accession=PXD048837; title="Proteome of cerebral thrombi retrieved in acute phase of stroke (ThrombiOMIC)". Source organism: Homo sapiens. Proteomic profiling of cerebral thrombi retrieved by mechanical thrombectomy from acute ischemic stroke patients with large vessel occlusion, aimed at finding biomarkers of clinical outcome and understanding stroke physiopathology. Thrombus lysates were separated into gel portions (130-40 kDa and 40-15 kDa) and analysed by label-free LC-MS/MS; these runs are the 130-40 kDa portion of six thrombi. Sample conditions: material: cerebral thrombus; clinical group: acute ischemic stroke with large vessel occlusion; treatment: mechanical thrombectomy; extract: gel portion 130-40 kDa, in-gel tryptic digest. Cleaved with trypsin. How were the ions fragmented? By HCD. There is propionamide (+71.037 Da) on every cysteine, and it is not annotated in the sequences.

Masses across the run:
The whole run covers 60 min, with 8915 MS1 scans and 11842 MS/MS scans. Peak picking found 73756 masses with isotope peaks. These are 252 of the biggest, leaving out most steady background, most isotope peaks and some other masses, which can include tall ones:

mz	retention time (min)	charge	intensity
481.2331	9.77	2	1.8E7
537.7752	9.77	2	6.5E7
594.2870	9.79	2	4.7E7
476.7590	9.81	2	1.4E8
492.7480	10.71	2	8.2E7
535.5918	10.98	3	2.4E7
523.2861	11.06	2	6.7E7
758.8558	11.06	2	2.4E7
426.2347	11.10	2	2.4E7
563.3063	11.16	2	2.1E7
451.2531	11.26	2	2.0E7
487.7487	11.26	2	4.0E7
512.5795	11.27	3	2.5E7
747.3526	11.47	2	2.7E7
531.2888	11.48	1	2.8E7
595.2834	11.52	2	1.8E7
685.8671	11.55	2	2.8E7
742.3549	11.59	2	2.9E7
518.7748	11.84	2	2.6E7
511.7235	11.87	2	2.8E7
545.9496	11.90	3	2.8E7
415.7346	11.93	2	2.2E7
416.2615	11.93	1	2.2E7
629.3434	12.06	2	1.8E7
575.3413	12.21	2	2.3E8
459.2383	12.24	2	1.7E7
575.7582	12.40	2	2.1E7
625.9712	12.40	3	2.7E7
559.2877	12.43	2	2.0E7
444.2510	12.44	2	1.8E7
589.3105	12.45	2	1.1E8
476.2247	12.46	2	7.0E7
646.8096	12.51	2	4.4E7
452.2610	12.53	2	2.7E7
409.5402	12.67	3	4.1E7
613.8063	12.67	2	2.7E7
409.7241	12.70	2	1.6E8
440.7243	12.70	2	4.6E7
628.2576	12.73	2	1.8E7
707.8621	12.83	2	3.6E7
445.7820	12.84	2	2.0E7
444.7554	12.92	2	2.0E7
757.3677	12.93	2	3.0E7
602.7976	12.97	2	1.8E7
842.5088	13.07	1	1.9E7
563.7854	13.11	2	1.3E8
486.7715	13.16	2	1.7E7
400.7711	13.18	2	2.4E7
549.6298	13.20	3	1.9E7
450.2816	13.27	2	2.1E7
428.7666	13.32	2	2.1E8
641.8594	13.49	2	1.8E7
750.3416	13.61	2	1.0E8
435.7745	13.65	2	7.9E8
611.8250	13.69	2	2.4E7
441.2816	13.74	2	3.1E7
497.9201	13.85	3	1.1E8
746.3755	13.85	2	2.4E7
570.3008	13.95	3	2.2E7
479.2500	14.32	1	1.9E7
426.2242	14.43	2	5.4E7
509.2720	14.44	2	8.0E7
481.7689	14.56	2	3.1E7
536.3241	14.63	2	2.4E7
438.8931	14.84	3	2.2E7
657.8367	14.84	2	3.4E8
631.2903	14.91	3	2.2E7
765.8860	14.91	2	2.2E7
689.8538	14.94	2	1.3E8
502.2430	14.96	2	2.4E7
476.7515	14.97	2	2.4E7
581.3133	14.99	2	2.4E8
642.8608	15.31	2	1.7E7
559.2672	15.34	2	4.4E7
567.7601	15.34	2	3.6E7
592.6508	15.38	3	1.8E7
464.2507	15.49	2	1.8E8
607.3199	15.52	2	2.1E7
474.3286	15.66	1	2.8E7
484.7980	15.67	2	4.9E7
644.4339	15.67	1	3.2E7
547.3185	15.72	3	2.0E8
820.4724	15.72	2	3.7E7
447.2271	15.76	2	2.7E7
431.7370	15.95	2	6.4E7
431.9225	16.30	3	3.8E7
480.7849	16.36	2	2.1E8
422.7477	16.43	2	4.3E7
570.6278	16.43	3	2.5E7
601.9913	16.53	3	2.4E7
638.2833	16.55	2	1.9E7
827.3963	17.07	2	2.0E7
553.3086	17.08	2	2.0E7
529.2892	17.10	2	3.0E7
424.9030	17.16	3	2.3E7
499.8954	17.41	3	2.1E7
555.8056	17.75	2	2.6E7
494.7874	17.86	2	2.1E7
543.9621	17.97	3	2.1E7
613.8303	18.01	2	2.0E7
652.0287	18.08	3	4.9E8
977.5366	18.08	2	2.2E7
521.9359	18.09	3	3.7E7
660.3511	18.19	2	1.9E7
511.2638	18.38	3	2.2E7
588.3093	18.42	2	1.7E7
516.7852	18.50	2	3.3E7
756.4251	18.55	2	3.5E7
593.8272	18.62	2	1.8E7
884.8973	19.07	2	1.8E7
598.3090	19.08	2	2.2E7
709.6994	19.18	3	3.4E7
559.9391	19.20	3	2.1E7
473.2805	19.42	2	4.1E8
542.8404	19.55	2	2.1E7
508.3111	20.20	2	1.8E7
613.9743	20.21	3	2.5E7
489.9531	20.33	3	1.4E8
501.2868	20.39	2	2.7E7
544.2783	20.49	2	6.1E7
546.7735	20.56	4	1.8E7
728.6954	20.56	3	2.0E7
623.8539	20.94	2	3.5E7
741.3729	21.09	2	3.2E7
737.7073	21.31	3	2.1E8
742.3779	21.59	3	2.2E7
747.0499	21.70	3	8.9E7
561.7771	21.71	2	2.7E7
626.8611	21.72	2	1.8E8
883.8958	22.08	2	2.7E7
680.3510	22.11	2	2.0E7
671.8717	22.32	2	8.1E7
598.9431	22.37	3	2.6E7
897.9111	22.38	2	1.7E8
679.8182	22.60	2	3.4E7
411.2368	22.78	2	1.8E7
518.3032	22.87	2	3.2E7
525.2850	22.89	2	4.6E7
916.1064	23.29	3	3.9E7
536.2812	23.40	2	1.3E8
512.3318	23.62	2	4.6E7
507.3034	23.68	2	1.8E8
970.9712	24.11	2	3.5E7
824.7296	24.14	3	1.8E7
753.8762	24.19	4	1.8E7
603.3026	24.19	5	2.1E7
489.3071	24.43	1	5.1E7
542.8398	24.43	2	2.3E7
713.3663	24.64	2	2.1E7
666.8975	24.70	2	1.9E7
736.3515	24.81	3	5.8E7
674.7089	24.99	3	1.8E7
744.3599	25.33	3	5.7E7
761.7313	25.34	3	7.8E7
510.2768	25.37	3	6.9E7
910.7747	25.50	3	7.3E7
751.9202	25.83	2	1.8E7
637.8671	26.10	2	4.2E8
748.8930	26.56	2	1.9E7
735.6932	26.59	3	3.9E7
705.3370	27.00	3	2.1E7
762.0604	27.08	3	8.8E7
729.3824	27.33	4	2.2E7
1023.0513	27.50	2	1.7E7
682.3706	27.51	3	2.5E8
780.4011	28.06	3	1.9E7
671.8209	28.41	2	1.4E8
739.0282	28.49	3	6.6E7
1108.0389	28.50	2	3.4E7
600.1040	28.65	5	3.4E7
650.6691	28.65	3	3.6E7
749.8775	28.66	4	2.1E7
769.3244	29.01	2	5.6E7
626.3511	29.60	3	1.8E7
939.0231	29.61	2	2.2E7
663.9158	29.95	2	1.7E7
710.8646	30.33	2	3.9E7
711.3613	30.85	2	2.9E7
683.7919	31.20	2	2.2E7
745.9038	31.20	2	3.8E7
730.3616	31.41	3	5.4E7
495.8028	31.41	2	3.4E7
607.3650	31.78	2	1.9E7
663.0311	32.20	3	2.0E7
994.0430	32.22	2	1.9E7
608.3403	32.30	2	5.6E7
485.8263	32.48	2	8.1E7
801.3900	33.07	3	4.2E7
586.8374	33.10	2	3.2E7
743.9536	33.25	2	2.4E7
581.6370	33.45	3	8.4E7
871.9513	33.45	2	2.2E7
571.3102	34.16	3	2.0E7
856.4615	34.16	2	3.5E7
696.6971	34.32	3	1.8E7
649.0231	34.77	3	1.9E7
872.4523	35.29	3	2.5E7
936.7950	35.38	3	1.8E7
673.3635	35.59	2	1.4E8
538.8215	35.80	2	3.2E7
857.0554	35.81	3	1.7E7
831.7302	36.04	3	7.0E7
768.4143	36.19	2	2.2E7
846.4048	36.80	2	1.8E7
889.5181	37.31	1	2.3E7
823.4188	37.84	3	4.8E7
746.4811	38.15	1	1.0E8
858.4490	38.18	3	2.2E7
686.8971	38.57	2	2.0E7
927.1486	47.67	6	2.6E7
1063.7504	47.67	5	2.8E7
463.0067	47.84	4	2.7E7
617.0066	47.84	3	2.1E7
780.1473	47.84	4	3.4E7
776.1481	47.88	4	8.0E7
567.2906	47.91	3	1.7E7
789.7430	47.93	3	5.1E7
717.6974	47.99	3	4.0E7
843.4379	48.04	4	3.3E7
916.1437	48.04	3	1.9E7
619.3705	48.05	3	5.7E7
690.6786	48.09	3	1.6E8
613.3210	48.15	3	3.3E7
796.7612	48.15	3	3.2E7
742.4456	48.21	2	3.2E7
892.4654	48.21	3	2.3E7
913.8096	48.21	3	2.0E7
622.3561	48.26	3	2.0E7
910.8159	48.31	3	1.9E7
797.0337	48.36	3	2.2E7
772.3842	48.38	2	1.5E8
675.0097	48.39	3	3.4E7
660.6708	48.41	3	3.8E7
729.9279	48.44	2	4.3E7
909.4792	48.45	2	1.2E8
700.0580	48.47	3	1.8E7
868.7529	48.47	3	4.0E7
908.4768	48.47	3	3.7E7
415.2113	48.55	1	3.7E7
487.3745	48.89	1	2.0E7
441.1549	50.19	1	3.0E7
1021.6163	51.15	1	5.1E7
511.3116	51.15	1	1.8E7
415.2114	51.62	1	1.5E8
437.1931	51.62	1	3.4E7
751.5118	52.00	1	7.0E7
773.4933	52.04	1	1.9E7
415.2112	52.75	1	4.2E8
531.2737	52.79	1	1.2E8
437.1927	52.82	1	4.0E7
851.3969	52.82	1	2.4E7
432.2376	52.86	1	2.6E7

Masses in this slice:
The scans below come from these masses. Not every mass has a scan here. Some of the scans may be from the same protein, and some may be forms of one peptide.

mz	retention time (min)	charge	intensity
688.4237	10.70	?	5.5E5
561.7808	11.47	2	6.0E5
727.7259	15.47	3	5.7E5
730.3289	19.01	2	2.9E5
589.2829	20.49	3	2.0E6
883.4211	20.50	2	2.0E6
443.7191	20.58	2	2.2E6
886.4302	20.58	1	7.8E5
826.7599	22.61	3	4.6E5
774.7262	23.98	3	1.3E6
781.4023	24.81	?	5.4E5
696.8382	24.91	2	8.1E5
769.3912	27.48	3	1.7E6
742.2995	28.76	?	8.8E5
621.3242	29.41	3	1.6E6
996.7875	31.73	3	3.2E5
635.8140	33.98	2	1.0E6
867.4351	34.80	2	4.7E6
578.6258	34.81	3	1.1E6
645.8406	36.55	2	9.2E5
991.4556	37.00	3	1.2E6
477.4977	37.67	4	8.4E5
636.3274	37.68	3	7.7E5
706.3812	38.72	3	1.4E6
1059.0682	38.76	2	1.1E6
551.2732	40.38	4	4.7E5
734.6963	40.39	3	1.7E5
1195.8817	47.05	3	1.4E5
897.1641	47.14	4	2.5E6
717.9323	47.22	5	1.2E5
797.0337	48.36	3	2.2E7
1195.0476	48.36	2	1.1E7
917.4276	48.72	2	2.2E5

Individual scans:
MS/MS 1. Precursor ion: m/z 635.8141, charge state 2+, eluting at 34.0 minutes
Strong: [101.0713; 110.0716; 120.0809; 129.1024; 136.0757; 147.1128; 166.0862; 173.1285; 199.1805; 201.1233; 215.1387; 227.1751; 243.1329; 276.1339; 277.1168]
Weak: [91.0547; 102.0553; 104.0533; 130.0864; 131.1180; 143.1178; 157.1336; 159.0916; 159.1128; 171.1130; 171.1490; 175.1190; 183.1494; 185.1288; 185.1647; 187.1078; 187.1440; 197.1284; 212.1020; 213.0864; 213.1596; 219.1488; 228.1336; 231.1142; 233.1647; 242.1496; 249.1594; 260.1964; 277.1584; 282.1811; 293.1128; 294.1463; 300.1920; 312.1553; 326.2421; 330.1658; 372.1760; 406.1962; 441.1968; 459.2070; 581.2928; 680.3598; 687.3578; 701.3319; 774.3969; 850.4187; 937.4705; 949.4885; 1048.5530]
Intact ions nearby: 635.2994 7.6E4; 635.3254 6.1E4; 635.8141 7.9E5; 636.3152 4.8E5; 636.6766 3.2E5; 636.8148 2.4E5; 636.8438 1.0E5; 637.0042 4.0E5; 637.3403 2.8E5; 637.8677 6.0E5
Fragment assignments: imm Q at 101.0713; imm E at 102.0553; imm F at 120.0809; imm Y at 136.0757; y1+ at 166.0862; a2+ at 215.1387; b2+ at 243.1329; y2-H2O+ at 276.1339; y2-NH3+ at 277.1168; y2+ at 294.1463; internal ESL-H2O at 312.1553; internal ESL at 330.1658; b3+ at 372.1760; internal LEY at 406.1962; b4-H2O+ at 441.1968; b4+ at 459.2070; b6+ at 701.3319
Suggested sequence: LEESLEYLQF, 0.99

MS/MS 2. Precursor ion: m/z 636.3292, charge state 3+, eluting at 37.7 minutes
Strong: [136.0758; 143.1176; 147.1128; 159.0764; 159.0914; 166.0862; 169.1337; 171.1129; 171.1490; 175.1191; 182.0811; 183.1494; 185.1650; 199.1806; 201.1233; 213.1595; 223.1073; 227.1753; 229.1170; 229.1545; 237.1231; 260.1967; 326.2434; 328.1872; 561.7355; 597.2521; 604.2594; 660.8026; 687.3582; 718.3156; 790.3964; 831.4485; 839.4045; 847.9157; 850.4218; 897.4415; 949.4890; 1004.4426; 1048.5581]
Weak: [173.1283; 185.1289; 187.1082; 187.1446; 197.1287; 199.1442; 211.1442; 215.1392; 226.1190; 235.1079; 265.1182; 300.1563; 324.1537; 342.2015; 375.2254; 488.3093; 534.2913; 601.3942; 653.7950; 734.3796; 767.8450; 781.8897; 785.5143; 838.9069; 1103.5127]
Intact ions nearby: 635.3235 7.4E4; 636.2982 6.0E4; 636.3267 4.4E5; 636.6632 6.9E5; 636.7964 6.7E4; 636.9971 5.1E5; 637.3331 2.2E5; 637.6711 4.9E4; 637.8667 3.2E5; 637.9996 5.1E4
Fragment assignments: y1+ at 147.1128; a2+ at 185.1650; b2+ at 213.1595; y2+ at 260.1967; internal DAL at 300.1563; b3+ at 328.1872; internal ILD at 342.2015; y3+ at 375.2254; y4+ at 488.3093; y5+ at 601.3942; y14-NH3++ at 781.8897; y7+ at 785.5143; y14++ at 790.3964; y15-H2O++ at 838.9069; y15-NH3++ at 839.4045; y15++ at 847.9157; y16++ at 897.4415
Suggested sequence: IVDLGDNLEDALILDIK and a calcium ion in place of two protons (+37.947 Da), position not fixed by the fragments, 0.90

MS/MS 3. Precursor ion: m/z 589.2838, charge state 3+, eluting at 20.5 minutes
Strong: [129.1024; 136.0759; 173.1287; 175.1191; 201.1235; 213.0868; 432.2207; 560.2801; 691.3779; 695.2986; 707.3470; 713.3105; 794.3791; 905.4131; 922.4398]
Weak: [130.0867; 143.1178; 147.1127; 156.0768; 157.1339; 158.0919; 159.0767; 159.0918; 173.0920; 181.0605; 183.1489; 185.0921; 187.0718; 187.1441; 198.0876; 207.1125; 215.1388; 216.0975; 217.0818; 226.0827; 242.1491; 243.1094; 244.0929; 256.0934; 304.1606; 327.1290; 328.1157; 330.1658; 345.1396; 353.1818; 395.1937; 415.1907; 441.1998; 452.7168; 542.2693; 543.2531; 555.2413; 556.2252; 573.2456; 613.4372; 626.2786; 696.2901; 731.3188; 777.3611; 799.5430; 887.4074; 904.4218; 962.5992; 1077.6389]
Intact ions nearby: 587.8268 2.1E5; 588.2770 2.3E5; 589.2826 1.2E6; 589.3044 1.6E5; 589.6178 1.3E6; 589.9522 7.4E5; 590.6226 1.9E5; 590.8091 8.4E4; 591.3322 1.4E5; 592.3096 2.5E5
Fragment assignments: y1-NH3+ at 158.0919; internal AS at 159.0767; internal SL-CO at 173.1287; y1+ at 175.1191; internal DA at 187.0718; internal TL-CO at 187.1441; internal SL at 201.1235; internal TL at 215.1388; a2+ at 216.0975; internal DT at 217.0818; b2-H2O+ at 226.0827; internal LQ at 242.1491; b2+ at 244.0929; y2+ at 304.1606; b3-H2O+ at 327.1290; b3-NH3+ at 328.1157; internal DTL at 330.1658; b3+ at 345.1396; y3-NH3+ at 415.1907; y3+ at 432.2207; b4-NH3+ at 441.1998; y7-H2O++ at 452.7168; y4-H2O+ at 542.2693; y4-NH3+ at 543.2531; b5-H2O+ at 555.2413; b5-NH3+ at 556.2252; y4+ at 560.2801; b5+ at 573.2456; b6-H2O+ at 626.2786; y5+ at 707.3470; b7-H2O+ at 713.3105; b7+ at 731.3188; y6-NH3+ at 777.3611; y6+ at 794.3791; y7-H2O+ at 904.4218; y7-NH3+ at 905.4131; y7+ at 922.4398
Suggested sequence: QDTLDASLQSFQQER, 0.99

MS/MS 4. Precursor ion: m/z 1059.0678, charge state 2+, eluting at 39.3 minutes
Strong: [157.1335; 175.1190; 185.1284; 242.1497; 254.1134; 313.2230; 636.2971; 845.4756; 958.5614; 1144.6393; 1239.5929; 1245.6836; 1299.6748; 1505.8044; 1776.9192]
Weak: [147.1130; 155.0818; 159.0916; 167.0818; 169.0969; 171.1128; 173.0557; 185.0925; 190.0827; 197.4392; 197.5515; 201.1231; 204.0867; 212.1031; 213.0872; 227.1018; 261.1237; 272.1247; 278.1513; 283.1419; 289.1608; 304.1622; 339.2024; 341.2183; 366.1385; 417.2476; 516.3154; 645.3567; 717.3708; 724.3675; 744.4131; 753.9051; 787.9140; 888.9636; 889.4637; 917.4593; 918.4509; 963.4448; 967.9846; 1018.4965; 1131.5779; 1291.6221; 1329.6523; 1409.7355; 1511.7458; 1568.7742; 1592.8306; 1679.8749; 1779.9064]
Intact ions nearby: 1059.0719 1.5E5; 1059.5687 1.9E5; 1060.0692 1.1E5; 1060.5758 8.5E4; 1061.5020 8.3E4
Fragment assignments: a2+ at 157.1335; imm W at 159.0916; internal PS-H2O at 167.0818; internal LG at 171.1128; y1+ at 175.1190; internal PS at 185.0925; b2+ at 185.1284; internal TV at 201.1231; b3+ at 242.1497; internal PSS-H2O at 254.1134; internal PY at 261.1237; internal PSS at 272.1247; y2+ at 304.1622; a4+ at 313.2230; b4+ at 341.2183; y3+ at 417.2476; y4+ at 516.3154; y5+ at 645.3567; y13-H2O++ at 787.9140; y7+ at 845.4756; y15++ at 888.9636; y15++ iso1 at 889.4637; y8+ at 958.5614; y9+ at 1144.6393; y10+ at 1245.6836; y12+ at 1505.8044; y13+ at 1592.8306; y14+ at 1679.8749; y15+ at 1776.9192
Suggested sequence: ALGVPSSPYTWLTVEVLER, 0.99

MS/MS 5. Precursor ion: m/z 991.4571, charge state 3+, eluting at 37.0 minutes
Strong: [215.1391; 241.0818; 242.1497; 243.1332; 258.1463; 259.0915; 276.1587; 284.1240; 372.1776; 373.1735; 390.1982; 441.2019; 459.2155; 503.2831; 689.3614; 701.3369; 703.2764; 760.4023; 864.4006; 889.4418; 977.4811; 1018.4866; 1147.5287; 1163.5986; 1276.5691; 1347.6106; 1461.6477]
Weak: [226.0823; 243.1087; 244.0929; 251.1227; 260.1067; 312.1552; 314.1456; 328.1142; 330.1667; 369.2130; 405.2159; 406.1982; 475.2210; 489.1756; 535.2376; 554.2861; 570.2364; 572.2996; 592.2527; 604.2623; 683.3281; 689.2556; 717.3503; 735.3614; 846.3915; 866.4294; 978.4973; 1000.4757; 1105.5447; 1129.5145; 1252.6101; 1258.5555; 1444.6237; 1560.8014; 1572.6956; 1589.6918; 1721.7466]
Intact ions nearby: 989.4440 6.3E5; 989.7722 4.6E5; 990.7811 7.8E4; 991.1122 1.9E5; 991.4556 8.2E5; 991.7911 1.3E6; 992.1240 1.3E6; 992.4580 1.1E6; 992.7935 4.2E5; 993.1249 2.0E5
Against scan 1, this peptide measures about 1701.74 Da heavier. The peaks in common include scan 1's b2+, b3+, b4+ and b6+.
Fragment assignments: a2+ at 215.1391; internal NE-H2O at 226.0823; internal EE-H2O at 241.0818; internal LQ at 242.1497; internal QN at 243.1087; b2+ at 243.1332; internal NE at 244.0929; y2-H2O+ at 258.1463; internal EE at 259.0915; internal MQ at 260.1067; y2+ at 276.1587; internal ESL-H2O at 312.1552; internal QNA at 314.1456; internal ESL at 330.1667; b3+ at 372.1776; y3-NH3+ at 373.1735; y3+ at 390.1982; internal YLQ at 405.2159; internal LEY at 406.1982; b4-H2O+ at 441.2019; b4+ at 459.2155; y4+ at 503.2831; internal QFMQ at 535.2376; b5-H2O+ at 554.2861; b5+ at 572.2996; b6-H2O+ at 683.3281; y5+ at 689.3614; b6+ at 701.3369; y6+ at 760.4023; b7-H2O+ at 846.3915; b7+ at 864.4006; y7+ at 889.4418; b8+ at 977.4811; y8-H2O+ at 1000.4757; y8+ at 1018.4866; b9+ at 1105.5447; y9-H2O+ at 1129.5145; y9+ at 1147.5287; b10+ at 1252.6101; y10-H2O+ at 1258.5555; y10+ at 1276.5691; y11+ at 1347.6106; y12-NH3+ at 1444.6237; y12+ at 1461.6477; y13-NH3+ at 1572.6956; y13+ at 1589.6918
Suggested sequence: LEESLEYLQFMQNAEEEEAWINEK, 0.99

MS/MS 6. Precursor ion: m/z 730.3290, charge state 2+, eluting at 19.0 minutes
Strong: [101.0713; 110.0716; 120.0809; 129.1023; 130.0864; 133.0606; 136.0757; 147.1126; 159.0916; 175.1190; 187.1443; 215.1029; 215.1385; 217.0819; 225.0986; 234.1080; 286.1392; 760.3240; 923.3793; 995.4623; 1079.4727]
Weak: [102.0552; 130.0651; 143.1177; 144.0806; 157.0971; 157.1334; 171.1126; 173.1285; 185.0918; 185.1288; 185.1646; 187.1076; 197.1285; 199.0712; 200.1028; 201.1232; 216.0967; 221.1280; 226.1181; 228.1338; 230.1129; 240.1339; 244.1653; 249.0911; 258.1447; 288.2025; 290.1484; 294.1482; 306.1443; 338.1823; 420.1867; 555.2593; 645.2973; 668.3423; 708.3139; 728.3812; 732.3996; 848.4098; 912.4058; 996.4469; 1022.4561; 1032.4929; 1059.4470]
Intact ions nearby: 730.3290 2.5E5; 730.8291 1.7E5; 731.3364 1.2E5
Fragment assignments: imm H at 110.0716; imm F at 120.0809; y1+ at 133.0606; imm Y at 136.0757; y2-H2O+ at 216.0967; y2-NH3+ at 217.0819; b2+ at 225.0986; y2+ at 234.1080; internal LSG-H2O at 240.1339; internal LSG at 258.1447; internal GFT at 306.1443; b3+ at 338.1823; y4-H2O+ at 420.1867; b6+ at 645.2973; b7+ at 760.3240; b8+ at 923.3793; b9+ at 1022.4561; b10+ at 1079.4727
Suggested sequence: SHLSGYDYVGFTN, 0.99

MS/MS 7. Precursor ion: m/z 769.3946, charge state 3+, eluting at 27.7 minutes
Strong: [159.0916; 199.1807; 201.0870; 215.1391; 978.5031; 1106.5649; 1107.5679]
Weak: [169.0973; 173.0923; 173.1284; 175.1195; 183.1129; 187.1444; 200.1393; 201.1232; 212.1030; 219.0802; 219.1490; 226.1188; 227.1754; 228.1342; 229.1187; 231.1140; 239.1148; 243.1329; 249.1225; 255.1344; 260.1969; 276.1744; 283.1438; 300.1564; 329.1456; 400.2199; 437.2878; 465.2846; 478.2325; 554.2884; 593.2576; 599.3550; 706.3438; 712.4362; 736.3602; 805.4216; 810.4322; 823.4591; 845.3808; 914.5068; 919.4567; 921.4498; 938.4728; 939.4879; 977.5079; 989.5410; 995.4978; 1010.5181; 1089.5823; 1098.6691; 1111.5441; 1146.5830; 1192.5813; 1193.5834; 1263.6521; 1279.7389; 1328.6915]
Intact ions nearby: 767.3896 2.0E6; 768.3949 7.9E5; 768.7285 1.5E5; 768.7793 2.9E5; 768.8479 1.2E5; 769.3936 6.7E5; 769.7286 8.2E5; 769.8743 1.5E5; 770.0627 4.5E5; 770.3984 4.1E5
Fragment assignments: a2+ at 215.1391; b2+ at 243.1329; b3+ at 300.1564; y4+ at 478.2325; y5+ at 593.2576; y6+ at 706.3438; y7+ at 805.4216; y8+ at 919.4567; y17++ at 939.4879; b9+ at 978.5031; y18-NH3++ at 995.4978; b11+ at 1146.5830; y12+ at 1328.6915
Suggested sequence: LEGELVAHEPAIQNVLDMAEK, 0.99

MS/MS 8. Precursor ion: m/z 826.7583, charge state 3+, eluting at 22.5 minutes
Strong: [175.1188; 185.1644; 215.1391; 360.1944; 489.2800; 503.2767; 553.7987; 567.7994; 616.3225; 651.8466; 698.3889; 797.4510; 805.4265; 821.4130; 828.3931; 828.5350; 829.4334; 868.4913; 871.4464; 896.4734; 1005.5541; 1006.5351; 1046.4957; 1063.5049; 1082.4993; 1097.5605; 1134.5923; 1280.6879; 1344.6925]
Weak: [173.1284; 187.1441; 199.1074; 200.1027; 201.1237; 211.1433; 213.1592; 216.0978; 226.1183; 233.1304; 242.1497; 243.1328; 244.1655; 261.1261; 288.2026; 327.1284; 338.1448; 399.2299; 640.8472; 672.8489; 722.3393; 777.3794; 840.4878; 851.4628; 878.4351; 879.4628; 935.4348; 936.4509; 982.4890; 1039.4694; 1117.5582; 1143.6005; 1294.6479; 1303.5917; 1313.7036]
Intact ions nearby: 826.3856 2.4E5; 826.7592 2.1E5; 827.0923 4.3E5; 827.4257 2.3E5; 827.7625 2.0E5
Fragment assignments: internal LV-CO at 185.1644; internal LV at 213.1592; internal LE-CO at 215.1391; internal IQ at 242.1497; internal LE at 243.1328; internal AHE at 338.1448; b3+ at 399.2299; b9++ at 503.2767; b10++ at 567.7994; b11++ at 616.3225; y12-CH4SO++ at 640.8472; b12++ at 651.8466; y12++ at 672.8489; b6+ at 698.3889; y6+ at 722.3393; b7+ at 797.4510; precursor-CH4SO+++ at 805.4265; y7+ at 821.4130; b15++ at 829.4334; b8-NH3+ at 851.4628; b8+ at 868.4913; y8+ at 935.4348; b9+ at 1005.5541; y9-NH3+ at 1046.4957; y9+ at 1063.5049; b10-NH3+ at 1117.5582; b10+ at 1134.5923; y12-CH4SO+ at 1280.6879; y12+ at 1344.6925
Suggested sequence: RLEGELVAHEPAIQNVLDM[+15.9949]AEK, 0.99

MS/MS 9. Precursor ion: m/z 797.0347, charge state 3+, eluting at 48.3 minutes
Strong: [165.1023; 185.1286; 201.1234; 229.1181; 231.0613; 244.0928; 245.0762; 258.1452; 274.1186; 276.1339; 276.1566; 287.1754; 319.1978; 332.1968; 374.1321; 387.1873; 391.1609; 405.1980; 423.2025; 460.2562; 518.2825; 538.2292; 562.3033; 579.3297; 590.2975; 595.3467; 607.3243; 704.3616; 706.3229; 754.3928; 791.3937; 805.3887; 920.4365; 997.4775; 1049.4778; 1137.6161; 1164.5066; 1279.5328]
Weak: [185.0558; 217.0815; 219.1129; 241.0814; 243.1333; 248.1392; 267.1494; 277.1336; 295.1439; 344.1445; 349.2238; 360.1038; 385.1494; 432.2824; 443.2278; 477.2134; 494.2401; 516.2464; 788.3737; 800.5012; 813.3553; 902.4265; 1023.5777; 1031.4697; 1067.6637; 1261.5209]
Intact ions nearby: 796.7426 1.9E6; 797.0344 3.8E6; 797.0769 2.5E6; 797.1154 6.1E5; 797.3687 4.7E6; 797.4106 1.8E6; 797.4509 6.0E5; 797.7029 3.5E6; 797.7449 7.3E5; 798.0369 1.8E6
Fragment assignments: b2+ at 185.1286; internal DL-CO at 201.1234; internal ES at 217.0815; internal DL at 229.1181; internal DD at 231.0613; internal IE at 243.1333; internal QD at 244.0928; internal DE at 245.0762; internal FQ-CO at 248.1392; y2-H2O+ at 258.1452; internal FF-CO at 267.1494; internal SW at 274.1186; internal FQ at 276.1339; y2+ at 276.1566; internal FF at 295.1439; b3+ at 332.1968; internal DLD at 344.1445; internal DDE at 360.1038; y3-H2O+ at 387.1873; internal FQD at 391.1609; y3+ at 405.1980; internal FQF at 423.2025; b4-NH3+ at 443.2278; b4+ at 460.2562; internal ESWI at 516.2464; y4+ at 518.2825; internal FFQD at 538.2292; a5+ at 579.3297; b5-NH3+ at 590.2975; b5+ at 607.3243; y5+ at 704.3616; b6+ at 754.3928; y6+ at 791.3937; y7-H2O+ at 902.4265; y7+ at 920.4365; b8+ at 997.4775; y8-H2O+ at 1031.4697; y8+ at 1049.4778; y9+ at 1164.5066; y10-H2O+ at 1261.5209; y10+ at 1279.5328
Suggested sequence: ALFQFFQDLDDEESWIEEK, 0.99

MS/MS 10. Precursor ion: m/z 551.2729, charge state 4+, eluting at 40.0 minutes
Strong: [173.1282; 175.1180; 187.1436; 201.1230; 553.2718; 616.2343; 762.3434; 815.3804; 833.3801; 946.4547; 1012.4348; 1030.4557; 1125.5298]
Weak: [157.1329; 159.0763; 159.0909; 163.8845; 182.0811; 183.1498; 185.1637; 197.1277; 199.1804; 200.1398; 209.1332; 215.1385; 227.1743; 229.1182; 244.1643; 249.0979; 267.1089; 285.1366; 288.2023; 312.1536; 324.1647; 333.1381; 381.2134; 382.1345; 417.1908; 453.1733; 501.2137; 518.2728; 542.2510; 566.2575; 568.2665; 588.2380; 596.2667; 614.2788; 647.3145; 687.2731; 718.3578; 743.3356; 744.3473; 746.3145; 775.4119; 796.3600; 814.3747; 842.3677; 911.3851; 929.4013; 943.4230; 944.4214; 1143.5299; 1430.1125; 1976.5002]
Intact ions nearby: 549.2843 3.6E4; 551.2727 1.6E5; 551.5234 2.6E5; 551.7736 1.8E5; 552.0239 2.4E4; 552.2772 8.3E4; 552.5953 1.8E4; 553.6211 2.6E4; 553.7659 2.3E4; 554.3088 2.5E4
Fragment assignments: a2+ at 187.1436; b2-H2O+ at 197.1277; y2-H2O+ at 200.1398; y2-NH3+ at 201.1230; b2+ at 215.1385; b3-H2O+ at 312.1536; y5++ at 324.1647; y3+ at 381.2134; internal DEH at 382.1345; y7++ at 417.1908; internal ADEH at 453.1733; y4+ at 518.2728; y5+ at 647.3145; y6+ at 762.3434; y7+ at 833.3801; y8+ at 946.4547; b10-H2O+ at 1125.5298; b10+ at 1143.5299
Suggested sequence: ITDLEHFAESLIADEHYAK, 0.90

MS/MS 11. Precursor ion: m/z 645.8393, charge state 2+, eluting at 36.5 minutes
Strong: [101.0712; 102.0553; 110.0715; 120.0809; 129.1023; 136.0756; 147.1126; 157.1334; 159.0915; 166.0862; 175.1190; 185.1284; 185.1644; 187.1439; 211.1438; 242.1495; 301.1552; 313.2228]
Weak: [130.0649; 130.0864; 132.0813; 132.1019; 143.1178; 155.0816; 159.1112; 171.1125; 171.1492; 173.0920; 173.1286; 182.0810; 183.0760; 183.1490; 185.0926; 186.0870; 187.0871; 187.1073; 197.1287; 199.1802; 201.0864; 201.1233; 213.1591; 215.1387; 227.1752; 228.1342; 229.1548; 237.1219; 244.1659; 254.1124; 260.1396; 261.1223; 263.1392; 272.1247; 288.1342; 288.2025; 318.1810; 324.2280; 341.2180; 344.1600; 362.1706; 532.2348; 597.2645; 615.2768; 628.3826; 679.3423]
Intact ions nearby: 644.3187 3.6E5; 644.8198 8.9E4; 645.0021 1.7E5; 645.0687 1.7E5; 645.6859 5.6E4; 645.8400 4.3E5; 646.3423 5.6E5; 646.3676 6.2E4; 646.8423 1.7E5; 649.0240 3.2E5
Against scan 4, this peptide measures about 826.46 Da lighter. The peaks in common include scan 4's b2+, b3+ and b4+. Moved by the same mass: that scan's y8+ to 132.1019 (y1+ here), y9+ to 318.1810 (y2+ here), y12+ to 679.3423 (y5+ here).
Fragment assignments: y1+ at 132.1019; imm Y at 136.0756; a2+ at 157.1334; imm W at 159.0915; b2+ at 185.1284; b3+ at 242.1495; internal PSS-H2O at 254.1124; internal PSS at 272.1247; a4+ at 313.2228; y2+ at 318.1810; b4+ at 341.2180; internal PYT-H2O at 344.1600; internal PYT at 362.1706; y5+ at 679.3423
Suggested sequence: ALGVPSSPYTWL, 0.99

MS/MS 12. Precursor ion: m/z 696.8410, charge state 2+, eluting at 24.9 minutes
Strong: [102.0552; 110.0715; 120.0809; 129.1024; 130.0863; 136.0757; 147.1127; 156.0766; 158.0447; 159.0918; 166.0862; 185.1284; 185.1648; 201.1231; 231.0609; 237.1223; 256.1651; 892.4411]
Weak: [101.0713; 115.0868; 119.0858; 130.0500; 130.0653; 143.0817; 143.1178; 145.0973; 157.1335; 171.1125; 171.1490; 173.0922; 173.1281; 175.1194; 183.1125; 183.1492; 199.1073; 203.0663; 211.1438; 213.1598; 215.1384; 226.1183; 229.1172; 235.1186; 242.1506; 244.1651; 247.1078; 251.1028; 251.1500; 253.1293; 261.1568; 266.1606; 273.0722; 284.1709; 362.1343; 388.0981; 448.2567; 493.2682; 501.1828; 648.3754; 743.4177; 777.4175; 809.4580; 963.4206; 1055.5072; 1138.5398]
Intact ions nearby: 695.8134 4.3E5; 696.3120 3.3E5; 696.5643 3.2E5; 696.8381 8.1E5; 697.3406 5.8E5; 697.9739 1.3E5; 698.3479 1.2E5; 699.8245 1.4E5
Fragment assignments: imm E at 102.0552; imm F at 120.0809; imm Y at 136.0757; y1+ at 166.0862; y2+ at 237.1223; b4+ at 448.2567; b6+ at 648.3754; b7+ at 777.4175; b8+ at 892.4411; b9+ at 1055.5072; b10-H2O+ at 1138.5398
Suggested sequence: KGYVSLEDYTAF, 0.99

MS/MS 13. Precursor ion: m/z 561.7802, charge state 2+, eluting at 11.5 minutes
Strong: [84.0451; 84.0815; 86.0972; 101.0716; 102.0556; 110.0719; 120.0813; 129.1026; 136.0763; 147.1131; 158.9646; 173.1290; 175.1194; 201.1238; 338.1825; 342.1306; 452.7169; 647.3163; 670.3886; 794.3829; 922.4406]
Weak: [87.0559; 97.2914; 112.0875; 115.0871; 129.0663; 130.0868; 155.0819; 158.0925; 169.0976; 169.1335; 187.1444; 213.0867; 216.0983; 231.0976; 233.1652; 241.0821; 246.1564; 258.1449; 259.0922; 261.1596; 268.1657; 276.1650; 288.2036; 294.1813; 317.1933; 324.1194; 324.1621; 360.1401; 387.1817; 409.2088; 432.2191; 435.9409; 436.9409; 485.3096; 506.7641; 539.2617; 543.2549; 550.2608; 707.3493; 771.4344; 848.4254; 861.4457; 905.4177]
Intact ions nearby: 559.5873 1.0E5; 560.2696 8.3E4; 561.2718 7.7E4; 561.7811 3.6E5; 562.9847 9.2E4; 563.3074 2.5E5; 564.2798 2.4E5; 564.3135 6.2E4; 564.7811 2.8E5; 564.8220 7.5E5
Compared with scan 3, the neutral mass is about 643.28 Da lighter. Shared peaks include that scan's y1+, y3+, y5+, y6+ and y7+.
Fragment assignments: imm E-H2O at 84.0451; imm L/I at 86.0972; imm Q at 101.0716; imm E at 102.0556; imm R-NH3 at 112.0875; imm F at 120.0813; y1-NH3+ at 158.0925; a2+ at 173.1290; y1+ at 175.1194; b2+ at 201.1238; y3+ at 432.2191; y7-H2O++ at 452.7169; y4-NH3+ at 543.2549; y5+ at 707.3493; y6+ at 794.3829; y7-NH3+ at 905.4177; y7+ at 922.4406
Suggested sequence: SLQSFQQER, 0.99

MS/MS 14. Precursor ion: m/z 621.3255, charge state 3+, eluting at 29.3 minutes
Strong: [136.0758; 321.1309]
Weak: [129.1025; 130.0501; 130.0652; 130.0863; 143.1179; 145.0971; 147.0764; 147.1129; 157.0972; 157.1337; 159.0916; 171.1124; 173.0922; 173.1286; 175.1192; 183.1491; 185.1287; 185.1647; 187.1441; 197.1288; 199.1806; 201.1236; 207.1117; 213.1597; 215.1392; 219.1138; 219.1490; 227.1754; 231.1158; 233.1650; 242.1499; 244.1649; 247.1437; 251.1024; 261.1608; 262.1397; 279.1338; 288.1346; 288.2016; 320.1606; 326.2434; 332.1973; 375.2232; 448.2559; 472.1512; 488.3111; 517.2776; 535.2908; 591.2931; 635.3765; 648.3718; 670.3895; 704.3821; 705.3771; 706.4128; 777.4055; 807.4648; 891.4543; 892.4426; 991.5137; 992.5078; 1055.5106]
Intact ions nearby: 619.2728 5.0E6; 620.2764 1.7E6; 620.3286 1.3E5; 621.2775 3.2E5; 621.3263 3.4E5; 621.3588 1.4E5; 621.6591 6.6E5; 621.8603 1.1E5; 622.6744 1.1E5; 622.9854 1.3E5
Compared with scan 12, this peptide measures about 469.29 Da heavier. Recurring here: scan 12's b4+, b6+, b8+ and b9+. Moved by the same mass: scan 12's y1+ to 635.3765 (y5+ here), y2+ to 706.4128 (y6+ here).
Fragment assignments: y1-H2O+ at 129.1025; y1-NH3+ at 130.0863; imm Y at 136.0758; y1+ at 147.1129; y2+ at 262.1397; internal GYV at 320.1606; internal AFL at 332.1973; y3+ at 375.2232; b4+ at 448.2559; y4+ at 488.3111; b5-H2O+ at 517.2776; b5+ at 535.2908; y5+ at 635.3765; b6+ at 648.3718; y6+ at 706.4128; y7+ at 807.4648; b8+ at 892.4426; b9+ at 1055.5106
Suggested sequence: KGYVSLEDYTAFLIDK, 0.99

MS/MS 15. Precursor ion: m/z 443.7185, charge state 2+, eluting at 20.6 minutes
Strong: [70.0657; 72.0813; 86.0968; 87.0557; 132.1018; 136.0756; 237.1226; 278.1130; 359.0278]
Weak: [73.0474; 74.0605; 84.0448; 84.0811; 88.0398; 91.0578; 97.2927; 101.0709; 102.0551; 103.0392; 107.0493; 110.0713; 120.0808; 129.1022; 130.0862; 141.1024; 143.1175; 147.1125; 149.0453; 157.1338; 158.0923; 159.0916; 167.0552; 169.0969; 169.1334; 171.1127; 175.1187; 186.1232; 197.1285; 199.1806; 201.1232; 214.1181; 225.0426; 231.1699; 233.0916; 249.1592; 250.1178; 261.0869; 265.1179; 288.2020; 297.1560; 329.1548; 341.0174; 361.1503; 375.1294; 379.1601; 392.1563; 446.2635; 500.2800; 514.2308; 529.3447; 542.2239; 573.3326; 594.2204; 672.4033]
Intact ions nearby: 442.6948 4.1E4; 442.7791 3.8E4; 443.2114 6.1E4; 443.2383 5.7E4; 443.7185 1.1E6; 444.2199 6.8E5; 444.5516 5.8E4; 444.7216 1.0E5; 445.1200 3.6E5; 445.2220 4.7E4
Fragment assignments: imm P at 70.0657; imm T at 74.0605; imm K-NH3 at 84.0811; imm N at 87.0557; y1-H2O+ at 129.1022; y1-NH3+ at 130.0862; imm Y at 136.0756; y1+ at 147.1125; a2+ at 250.1178; b2-NH3+ at 261.0869; b2+ at 278.1130; y4+ at 446.2635; a4+ at 514.2308; b4+ at 542.2239
Suggested sequence: YNYTTPK, 0.90

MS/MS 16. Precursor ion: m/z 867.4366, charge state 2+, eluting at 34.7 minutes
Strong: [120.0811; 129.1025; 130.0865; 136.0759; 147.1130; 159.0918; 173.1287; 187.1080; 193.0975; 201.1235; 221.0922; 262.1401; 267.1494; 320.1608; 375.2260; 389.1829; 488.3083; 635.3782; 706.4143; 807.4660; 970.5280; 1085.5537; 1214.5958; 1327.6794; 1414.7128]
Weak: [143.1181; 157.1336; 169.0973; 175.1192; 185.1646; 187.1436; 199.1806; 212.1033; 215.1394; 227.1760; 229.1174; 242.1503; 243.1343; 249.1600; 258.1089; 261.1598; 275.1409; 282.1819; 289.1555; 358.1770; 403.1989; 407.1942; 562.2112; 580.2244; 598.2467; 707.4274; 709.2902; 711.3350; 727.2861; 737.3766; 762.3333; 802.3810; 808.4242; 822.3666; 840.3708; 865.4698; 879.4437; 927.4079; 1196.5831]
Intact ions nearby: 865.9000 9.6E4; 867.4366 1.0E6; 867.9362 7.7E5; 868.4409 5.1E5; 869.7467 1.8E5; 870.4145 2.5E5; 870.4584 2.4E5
Relative to scan 14, this peptide measures about 128.10 Da lighter. Shared peaks include scan 14's y1+, y2+, y3+, y4+, y5+, y6+ and y7+. Shifted by that mass: that scan's b4+ to 320.1608 (b3+ here), b5+ to 407.1942 (b4+ here), b9+ to 927.4079 (b8+ here).
Fragment assignments: imm F at 120.0811; y1-H2O+ at 129.1025; y1-NH3+ at 130.0865; imm Y at 136.0759; y1+ at 147.1130; internal VS-H2O at 169.0973; internal SL-CO at 173.1287; internal VS at 187.1080; a2+ at 193.0975; internal LI-CO at 199.1806; internal SL at 201.1235; internal LE-CO at 215.1394; b2+ at 221.0922; internal LI at 227.1760; internal ID at 229.1174; internal LE at 243.1343; internal FL at 261.1598; y2+ at 262.1401; b3+ at 320.1608; y3+ at 375.2260; b4-H2O+ at 389.1829; b4+ at 407.1942; y4+ at 488.3083; y5+ at 635.3782; y6+ at 706.4143; y7+ at 807.4660; b8+ at 927.4079; y8+ at 970.5280; y9+ at 1085.5537; y10-H2O+ at 1196.5831; y10+ at 1214.5958; y11+ at 1327.6794; y12+ at 1414.7128
Suggested sequence: GYVSLEDYTAFLIDK, 0.99

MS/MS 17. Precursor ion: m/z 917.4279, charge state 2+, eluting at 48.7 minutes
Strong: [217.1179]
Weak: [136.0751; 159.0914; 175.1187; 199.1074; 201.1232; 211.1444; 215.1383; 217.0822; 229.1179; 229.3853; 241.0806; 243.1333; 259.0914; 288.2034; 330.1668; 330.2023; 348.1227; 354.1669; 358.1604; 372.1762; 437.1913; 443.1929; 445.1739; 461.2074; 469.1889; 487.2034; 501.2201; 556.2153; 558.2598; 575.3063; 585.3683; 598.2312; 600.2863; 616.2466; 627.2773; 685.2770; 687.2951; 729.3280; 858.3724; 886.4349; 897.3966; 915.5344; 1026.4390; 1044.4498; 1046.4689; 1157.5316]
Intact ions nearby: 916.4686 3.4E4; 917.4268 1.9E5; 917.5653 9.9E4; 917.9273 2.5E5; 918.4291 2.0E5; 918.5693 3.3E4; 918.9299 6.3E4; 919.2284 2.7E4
Fragment assignments: imm W at 159.0914; y2-H2O+ at 199.1074; a2+ at 201.1232; internal LP at 211.1444; internal LE-CO at 215.1383; internal SE at 217.0822; y2+ at 217.1179; b2+ at 229.1179; internal EE-H2O at 241.0806; internal LE at 243.1333; internal EE at 259.0914; a3+ at 330.1668; y3+ at 330.2023; internal SEM at 348.1227; internal LEE-H2O at 354.1669; b3+ at 358.1604; internal LEE at 372.1762; internal EEW at 445.1739; internal ISEM at 461.2074; b4-H2O+ at 469.1889; b4+ at 487.2034; internal EELE at 501.2201; b5+ at 600.2863; b6+ at 729.3280; b7+ at 858.3724; b8-H2O+ at 1026.4390; b8+ at 1044.4498; b9+ at 1157.5316
Suggested sequence: DLEELEEWISEMLPT, 0.99

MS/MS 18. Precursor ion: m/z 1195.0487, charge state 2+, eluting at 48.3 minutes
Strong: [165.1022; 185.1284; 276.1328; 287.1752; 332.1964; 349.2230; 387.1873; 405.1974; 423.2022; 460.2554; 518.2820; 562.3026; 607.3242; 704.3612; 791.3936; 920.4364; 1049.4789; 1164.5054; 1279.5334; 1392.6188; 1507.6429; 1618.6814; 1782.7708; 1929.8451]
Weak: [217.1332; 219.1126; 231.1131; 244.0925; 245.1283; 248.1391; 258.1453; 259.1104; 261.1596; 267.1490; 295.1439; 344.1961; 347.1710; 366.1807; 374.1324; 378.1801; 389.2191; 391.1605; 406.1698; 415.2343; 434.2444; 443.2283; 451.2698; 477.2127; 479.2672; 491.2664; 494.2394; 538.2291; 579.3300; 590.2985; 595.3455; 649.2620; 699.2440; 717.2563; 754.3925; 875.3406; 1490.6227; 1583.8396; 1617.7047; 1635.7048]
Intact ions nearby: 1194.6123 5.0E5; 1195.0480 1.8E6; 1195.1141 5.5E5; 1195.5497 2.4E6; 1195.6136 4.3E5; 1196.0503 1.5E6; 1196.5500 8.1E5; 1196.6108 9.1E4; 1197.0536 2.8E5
The same neutral mass as scan 9, at another charge and at about the same time. The peaks in common include scan 9's y3+, y4+, y5+, y6+, y7+, y8+, y9+ and y10+.
Fragment assignments: b2+ at 185.1284; internal QD at 244.0925; internal FQ-CO at 248.1391; y2-H2O+ at 258.1453; internal LF at 261.1596; internal FF-CO at 267.1490; internal FQ at 276.1328; internal FF at 295.1439; b3+ at 332.1964; y3-H2O+ at 387.1873; internal LFQ at 389.2191; internal FQD at 391.1605; y3+ at 405.1974; internal FQF at 423.2022; b4-NH3+ at 443.2283; b4+ at 460.2554; y4+ at 518.2820; internal FFQD at 538.2291; a5+ at 579.3300; b5-NH3+ at 590.2985; b5+ at 607.3242; y5+ at 704.3612; b6+ at 754.3925; y6+ at 791.3936; y7+ at 920.4364; y8+ at 1049.4789; y9+ at 1164.5054; y10+ at 1279.5334; y11+ at 1392.6188; y12-NH3+ at 1490.6227; y12+ at 1507.6429; y13-H2O+ at 1617.7047; y13-NH3+ at 1618.6814; y13+ at 1635.7048; y14+ at 1782.7708; y15+ at 1929.8451
Suggested sequence: ALFQFFQDLDDEESWIEEK, 0.99

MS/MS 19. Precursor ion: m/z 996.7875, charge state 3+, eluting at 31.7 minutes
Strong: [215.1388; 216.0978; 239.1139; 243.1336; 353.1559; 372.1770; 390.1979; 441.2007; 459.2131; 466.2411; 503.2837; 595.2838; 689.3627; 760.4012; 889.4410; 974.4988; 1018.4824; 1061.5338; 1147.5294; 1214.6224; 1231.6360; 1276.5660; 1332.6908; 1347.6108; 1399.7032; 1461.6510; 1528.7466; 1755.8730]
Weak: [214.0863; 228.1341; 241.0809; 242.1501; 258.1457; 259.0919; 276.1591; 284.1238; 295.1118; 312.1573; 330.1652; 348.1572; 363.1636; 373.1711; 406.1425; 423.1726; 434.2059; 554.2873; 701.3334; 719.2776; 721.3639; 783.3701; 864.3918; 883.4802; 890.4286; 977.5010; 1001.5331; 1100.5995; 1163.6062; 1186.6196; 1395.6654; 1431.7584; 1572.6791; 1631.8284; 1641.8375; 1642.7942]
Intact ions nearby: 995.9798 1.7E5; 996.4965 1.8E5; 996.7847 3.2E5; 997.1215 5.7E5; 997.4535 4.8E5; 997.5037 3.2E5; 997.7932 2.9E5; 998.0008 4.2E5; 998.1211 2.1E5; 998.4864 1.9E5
Against scan 5, this peptide measures about 15.99 Da heavier. Recurring here: that scan's y5+, y6+, y7+, y8+, y9+, y10+, y11+ and y12+.
Fragment assignments: a2+ at 215.1388; internal IN at 228.1341; internal EE-H2O at 241.0809; internal LQ at 242.1501; b2+ at 243.1336; y2-H2O+ at 258.1457; internal EE at 259.0919; y2+ at 276.1591; internal FM[+15.9949] at 295.1118; internal ESL-H2O at 312.1573; internal ESL at 330.1652; b3+ at 372.1770; y3-NH3+ at 373.1711; y3+ at 390.1979; internal QFM[+15.9949] at 423.1726; b4-H2O+ at 441.2007; b4+ at 459.2131; y4+ at 503.2837; b5-H2O+ at 554.2873; y5+ at 689.3627; b6+ at 701.3334; y6+ at 760.4012; b7+ at 864.3918; y7+ at 889.4410; y8+ at 1018.4824; y9+ at 1147.5294; y10+ at 1276.5660; y11+ at 1347.6108; y12+ at 1461.6510; y13-NH3+ at 1572.6791
Suggested sequence: LEESLEYLQFM[+15.9949]QNAEEEEAWINEK, 0.99
Probable co-eluting peptide: NTFAEVTGLSPGVTYYFK (2+), giving b2+ at 216.0978; b3+ at 363.1636; b4+ at 434.2059; y8+ at 974.4988; y9+ at 1061.5338; y11+ at 1231.6360; y12+ at 1332.6908; y13+ at 1431.7584; y15+ at 1631.8284

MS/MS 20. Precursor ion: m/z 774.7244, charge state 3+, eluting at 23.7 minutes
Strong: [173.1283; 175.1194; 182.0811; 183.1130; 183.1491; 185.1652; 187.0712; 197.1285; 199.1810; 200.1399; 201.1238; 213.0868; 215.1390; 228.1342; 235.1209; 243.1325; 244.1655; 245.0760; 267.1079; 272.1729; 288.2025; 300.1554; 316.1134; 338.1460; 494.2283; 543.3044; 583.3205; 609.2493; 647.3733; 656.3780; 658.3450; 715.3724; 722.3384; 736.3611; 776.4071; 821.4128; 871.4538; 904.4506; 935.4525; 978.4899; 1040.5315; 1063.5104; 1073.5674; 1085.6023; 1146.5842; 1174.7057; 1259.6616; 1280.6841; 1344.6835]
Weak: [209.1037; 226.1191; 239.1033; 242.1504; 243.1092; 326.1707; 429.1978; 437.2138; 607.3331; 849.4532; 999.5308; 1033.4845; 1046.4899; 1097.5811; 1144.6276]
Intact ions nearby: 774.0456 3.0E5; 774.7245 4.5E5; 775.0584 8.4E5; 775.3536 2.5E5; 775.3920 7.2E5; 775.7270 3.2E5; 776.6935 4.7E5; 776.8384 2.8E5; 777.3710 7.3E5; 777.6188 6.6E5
Against scan 7, the neutral mass is about 15.99 Da heavier. Shared peaks include that scan's b2+, b3+, b9+ and b11+. Moved by the same mass: that scan's y4+ to 494.2283, y5+ to 609.2493, y6+ to 722.3384, y7+ to 821.4128, y8+ to 935.4525.
Fragment assignments: a2+ at 215.1390; y4-NH3++ at 239.1033; b2+ at 243.1325; b3+ at 300.1554; internal EGE at 316.1134; internal AHE at 338.1460; b4+ at 429.1978; internal VAHE at 437.2138; y4+ at 494.2283; y5+ at 609.2493; y6-CH4SO+ at 658.3450; y6+ at 722.3384; y7+ at 821.4128; b8+ at 849.4532; y8-CH4SO+ at 871.4538; y8+ at 935.4525; b9+ at 978.4899; y19++ at 1040.5315; y9-NH3+ at 1046.4899; y9+ at 1063.5104; b11+ at 1146.5842; b12+ at 1259.6616; y12-CH4SO+ at 1280.6841; y12+ at 1344.6835
Suggested sequence: LEGELVAHEPAIQNVLDM[+15.9949]AEK, 0.99

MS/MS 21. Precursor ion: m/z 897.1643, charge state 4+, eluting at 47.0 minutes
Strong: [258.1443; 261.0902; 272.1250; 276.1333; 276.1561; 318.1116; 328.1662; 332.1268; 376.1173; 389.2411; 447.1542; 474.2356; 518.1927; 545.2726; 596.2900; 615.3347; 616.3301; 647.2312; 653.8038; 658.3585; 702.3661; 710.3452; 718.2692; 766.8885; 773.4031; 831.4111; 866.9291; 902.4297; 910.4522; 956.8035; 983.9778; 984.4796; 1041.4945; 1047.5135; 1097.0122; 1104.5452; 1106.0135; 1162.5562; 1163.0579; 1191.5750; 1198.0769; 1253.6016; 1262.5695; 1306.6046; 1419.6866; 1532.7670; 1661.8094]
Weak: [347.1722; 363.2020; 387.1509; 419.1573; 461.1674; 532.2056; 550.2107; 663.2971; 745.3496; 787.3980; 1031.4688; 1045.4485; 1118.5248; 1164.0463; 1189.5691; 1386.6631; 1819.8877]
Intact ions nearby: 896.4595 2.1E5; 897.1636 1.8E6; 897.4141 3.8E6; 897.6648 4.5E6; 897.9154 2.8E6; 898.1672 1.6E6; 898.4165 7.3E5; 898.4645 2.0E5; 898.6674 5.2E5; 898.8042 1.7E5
Fragment assignments: y2-H2O+ at 258.1443; internal ME at 261.0902; internal AEA at 272.1250; internal FQ at 276.1333; y2+ at 276.1561; b3+ at 318.1116; internal MEA at 332.1268; internal FQA at 347.1722; internal DME at 376.1173; y3+ at 389.2411; a4+ at 419.1573; b4+ at 447.1542; internal MEAE at 461.1674; internal PTFQ at 474.2356; b5+ at 518.1927; internal PTFQA at 545.2726; y11++ at 596.2900; y5+ at 615.3347; b6+ at 647.2312; y12++ at 653.8038; internal PTFQAL at 658.3585; y6+ at 702.3661; y13++ at 710.3452; b7+ at 718.2692; y14++ at 766.8885; y7+ at 773.4031; y15++ at 831.4111; y16++ at 866.9291; y8+ at 910.4522; y26+++ at 956.8035; y18++ at 983.9778; y18++ iso1 at 984.4796; y19++ at 1041.4945; y9+ at 1047.5135; y20-H2O++ at 1097.0122; y10+ at 1104.5452; y20++ at 1106.0135; y21++ at 1162.5562; y21++ iso1 at 1163.0579; y22-NH3++ at 1189.5691; y11+ at 1191.5750; y22++ at 1198.0769; y23-NH3++ at 1253.6016; y12+ at 1306.6046; y13+ at 1419.6866; y14+ at 1532.7670; y15+ at 1661.8094; y17+ at 1819.8877
Suggested sequence: ADMEAEAPTFQALEDFSAELIDSGHHASPEIEK, 0.99

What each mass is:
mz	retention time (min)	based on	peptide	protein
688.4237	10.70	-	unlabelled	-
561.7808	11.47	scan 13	SLQSFQQER	SPTA1
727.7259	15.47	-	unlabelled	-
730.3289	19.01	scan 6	SHLSGYDYVGFTN	SPTA1
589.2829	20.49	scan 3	QDTLDASLQSFQQER	SPTA1
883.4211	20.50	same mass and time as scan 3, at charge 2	QDTLDASLQSFQQER	SPTA1
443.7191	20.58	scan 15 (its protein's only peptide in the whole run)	YNYTTPK	DNAH9 (or a close relative) (rests on one peptide)
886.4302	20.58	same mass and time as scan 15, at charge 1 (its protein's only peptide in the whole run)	YNYTTPK	DNAH9 (or a close relative) (rests on one peptide)
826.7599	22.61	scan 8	RLEGELVAHEPAIQNVLDM[+15.9949]AEK	SPTA1
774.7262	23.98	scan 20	LEGELVAHEPAIQNVLDM[+15.9949]AEK	SPTA1
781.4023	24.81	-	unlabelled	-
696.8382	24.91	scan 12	KGYVSLEDYTAF	SPTA1
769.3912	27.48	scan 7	LEGELVAHEPAIQNVLDMAEK	SPTA1
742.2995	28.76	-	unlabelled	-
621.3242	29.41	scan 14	KGYVSLEDYTAFLIDK	SPTA1
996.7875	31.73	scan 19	LEESLEYLQFM[+15.9949]QNAEEEEAWINEK	SPTA1
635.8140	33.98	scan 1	LEESLEYLQF	SPTA1
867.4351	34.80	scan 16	GYVSLEDYTAFLIDK	SPTA1
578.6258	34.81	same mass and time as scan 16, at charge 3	GYVSLEDYTAFLIDK	SPTA1
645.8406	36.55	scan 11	ALGVPSSPYTWL	SPTA1
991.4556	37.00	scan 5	LEESLEYLQFMQNAEEEEAWINEK	SPTA1
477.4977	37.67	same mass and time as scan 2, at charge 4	IVDLGDNLEDALILDIK and a calcium ion in place of two protons (+37.947 Da), position not fixed by the fragments	SPTA1
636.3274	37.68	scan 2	IVDLGDNLEDALILDIK and a calcium ion in place of two protons (+37.947 Da), position not fixed by the fragments	SPTA1
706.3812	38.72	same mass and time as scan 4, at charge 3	ALGVPSSPYTWLTVEVLER	SPTA1
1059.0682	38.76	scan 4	ALGVPSSPYTWLTVEVLER	SPTA1
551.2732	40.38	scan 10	ITDLEHFAESLIADEHYAK	SPTA1
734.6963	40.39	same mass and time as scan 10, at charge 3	ITDLEHFAESLIADEHYAK	SPTA1
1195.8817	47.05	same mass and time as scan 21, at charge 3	ADMEAEAPTFQALEDFSAELIDSGHHASPEIEK	SPTA1
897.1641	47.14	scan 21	ADMEAEAPTFQALEDFSAELIDSGHHASPEIEK	SPTA1
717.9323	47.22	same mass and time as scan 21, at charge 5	ADMEAEAPTFQALEDFSAELIDSGHHASPEIEK	SPTA1
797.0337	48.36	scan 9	ALFQFFQDLDDEESWIEEK	SPTA1
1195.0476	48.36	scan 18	ALFQFFQDLDDEESWIEEK	SPTA1
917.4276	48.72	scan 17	DLEELEEWISEMLPT	SPTA1

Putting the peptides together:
- Scans 1, 2, 3, 4, 5, 6, 7, 8, 9, 10, 11, 12, 13, 14, 16, 17, 18, 19, 20 and 21: 17 peptides of Spectrin alpha chain, erythrocytic 1 (SPTA1, P02549). These scans cover residues 1336-1368, 1450-1468, 1508-1522, 1714-1732, 1757-1778, 1815-1838, 1970-1984, 2111-2129, 2216-2232, 2331-2346 and 2402-2414 of its 2419 residues.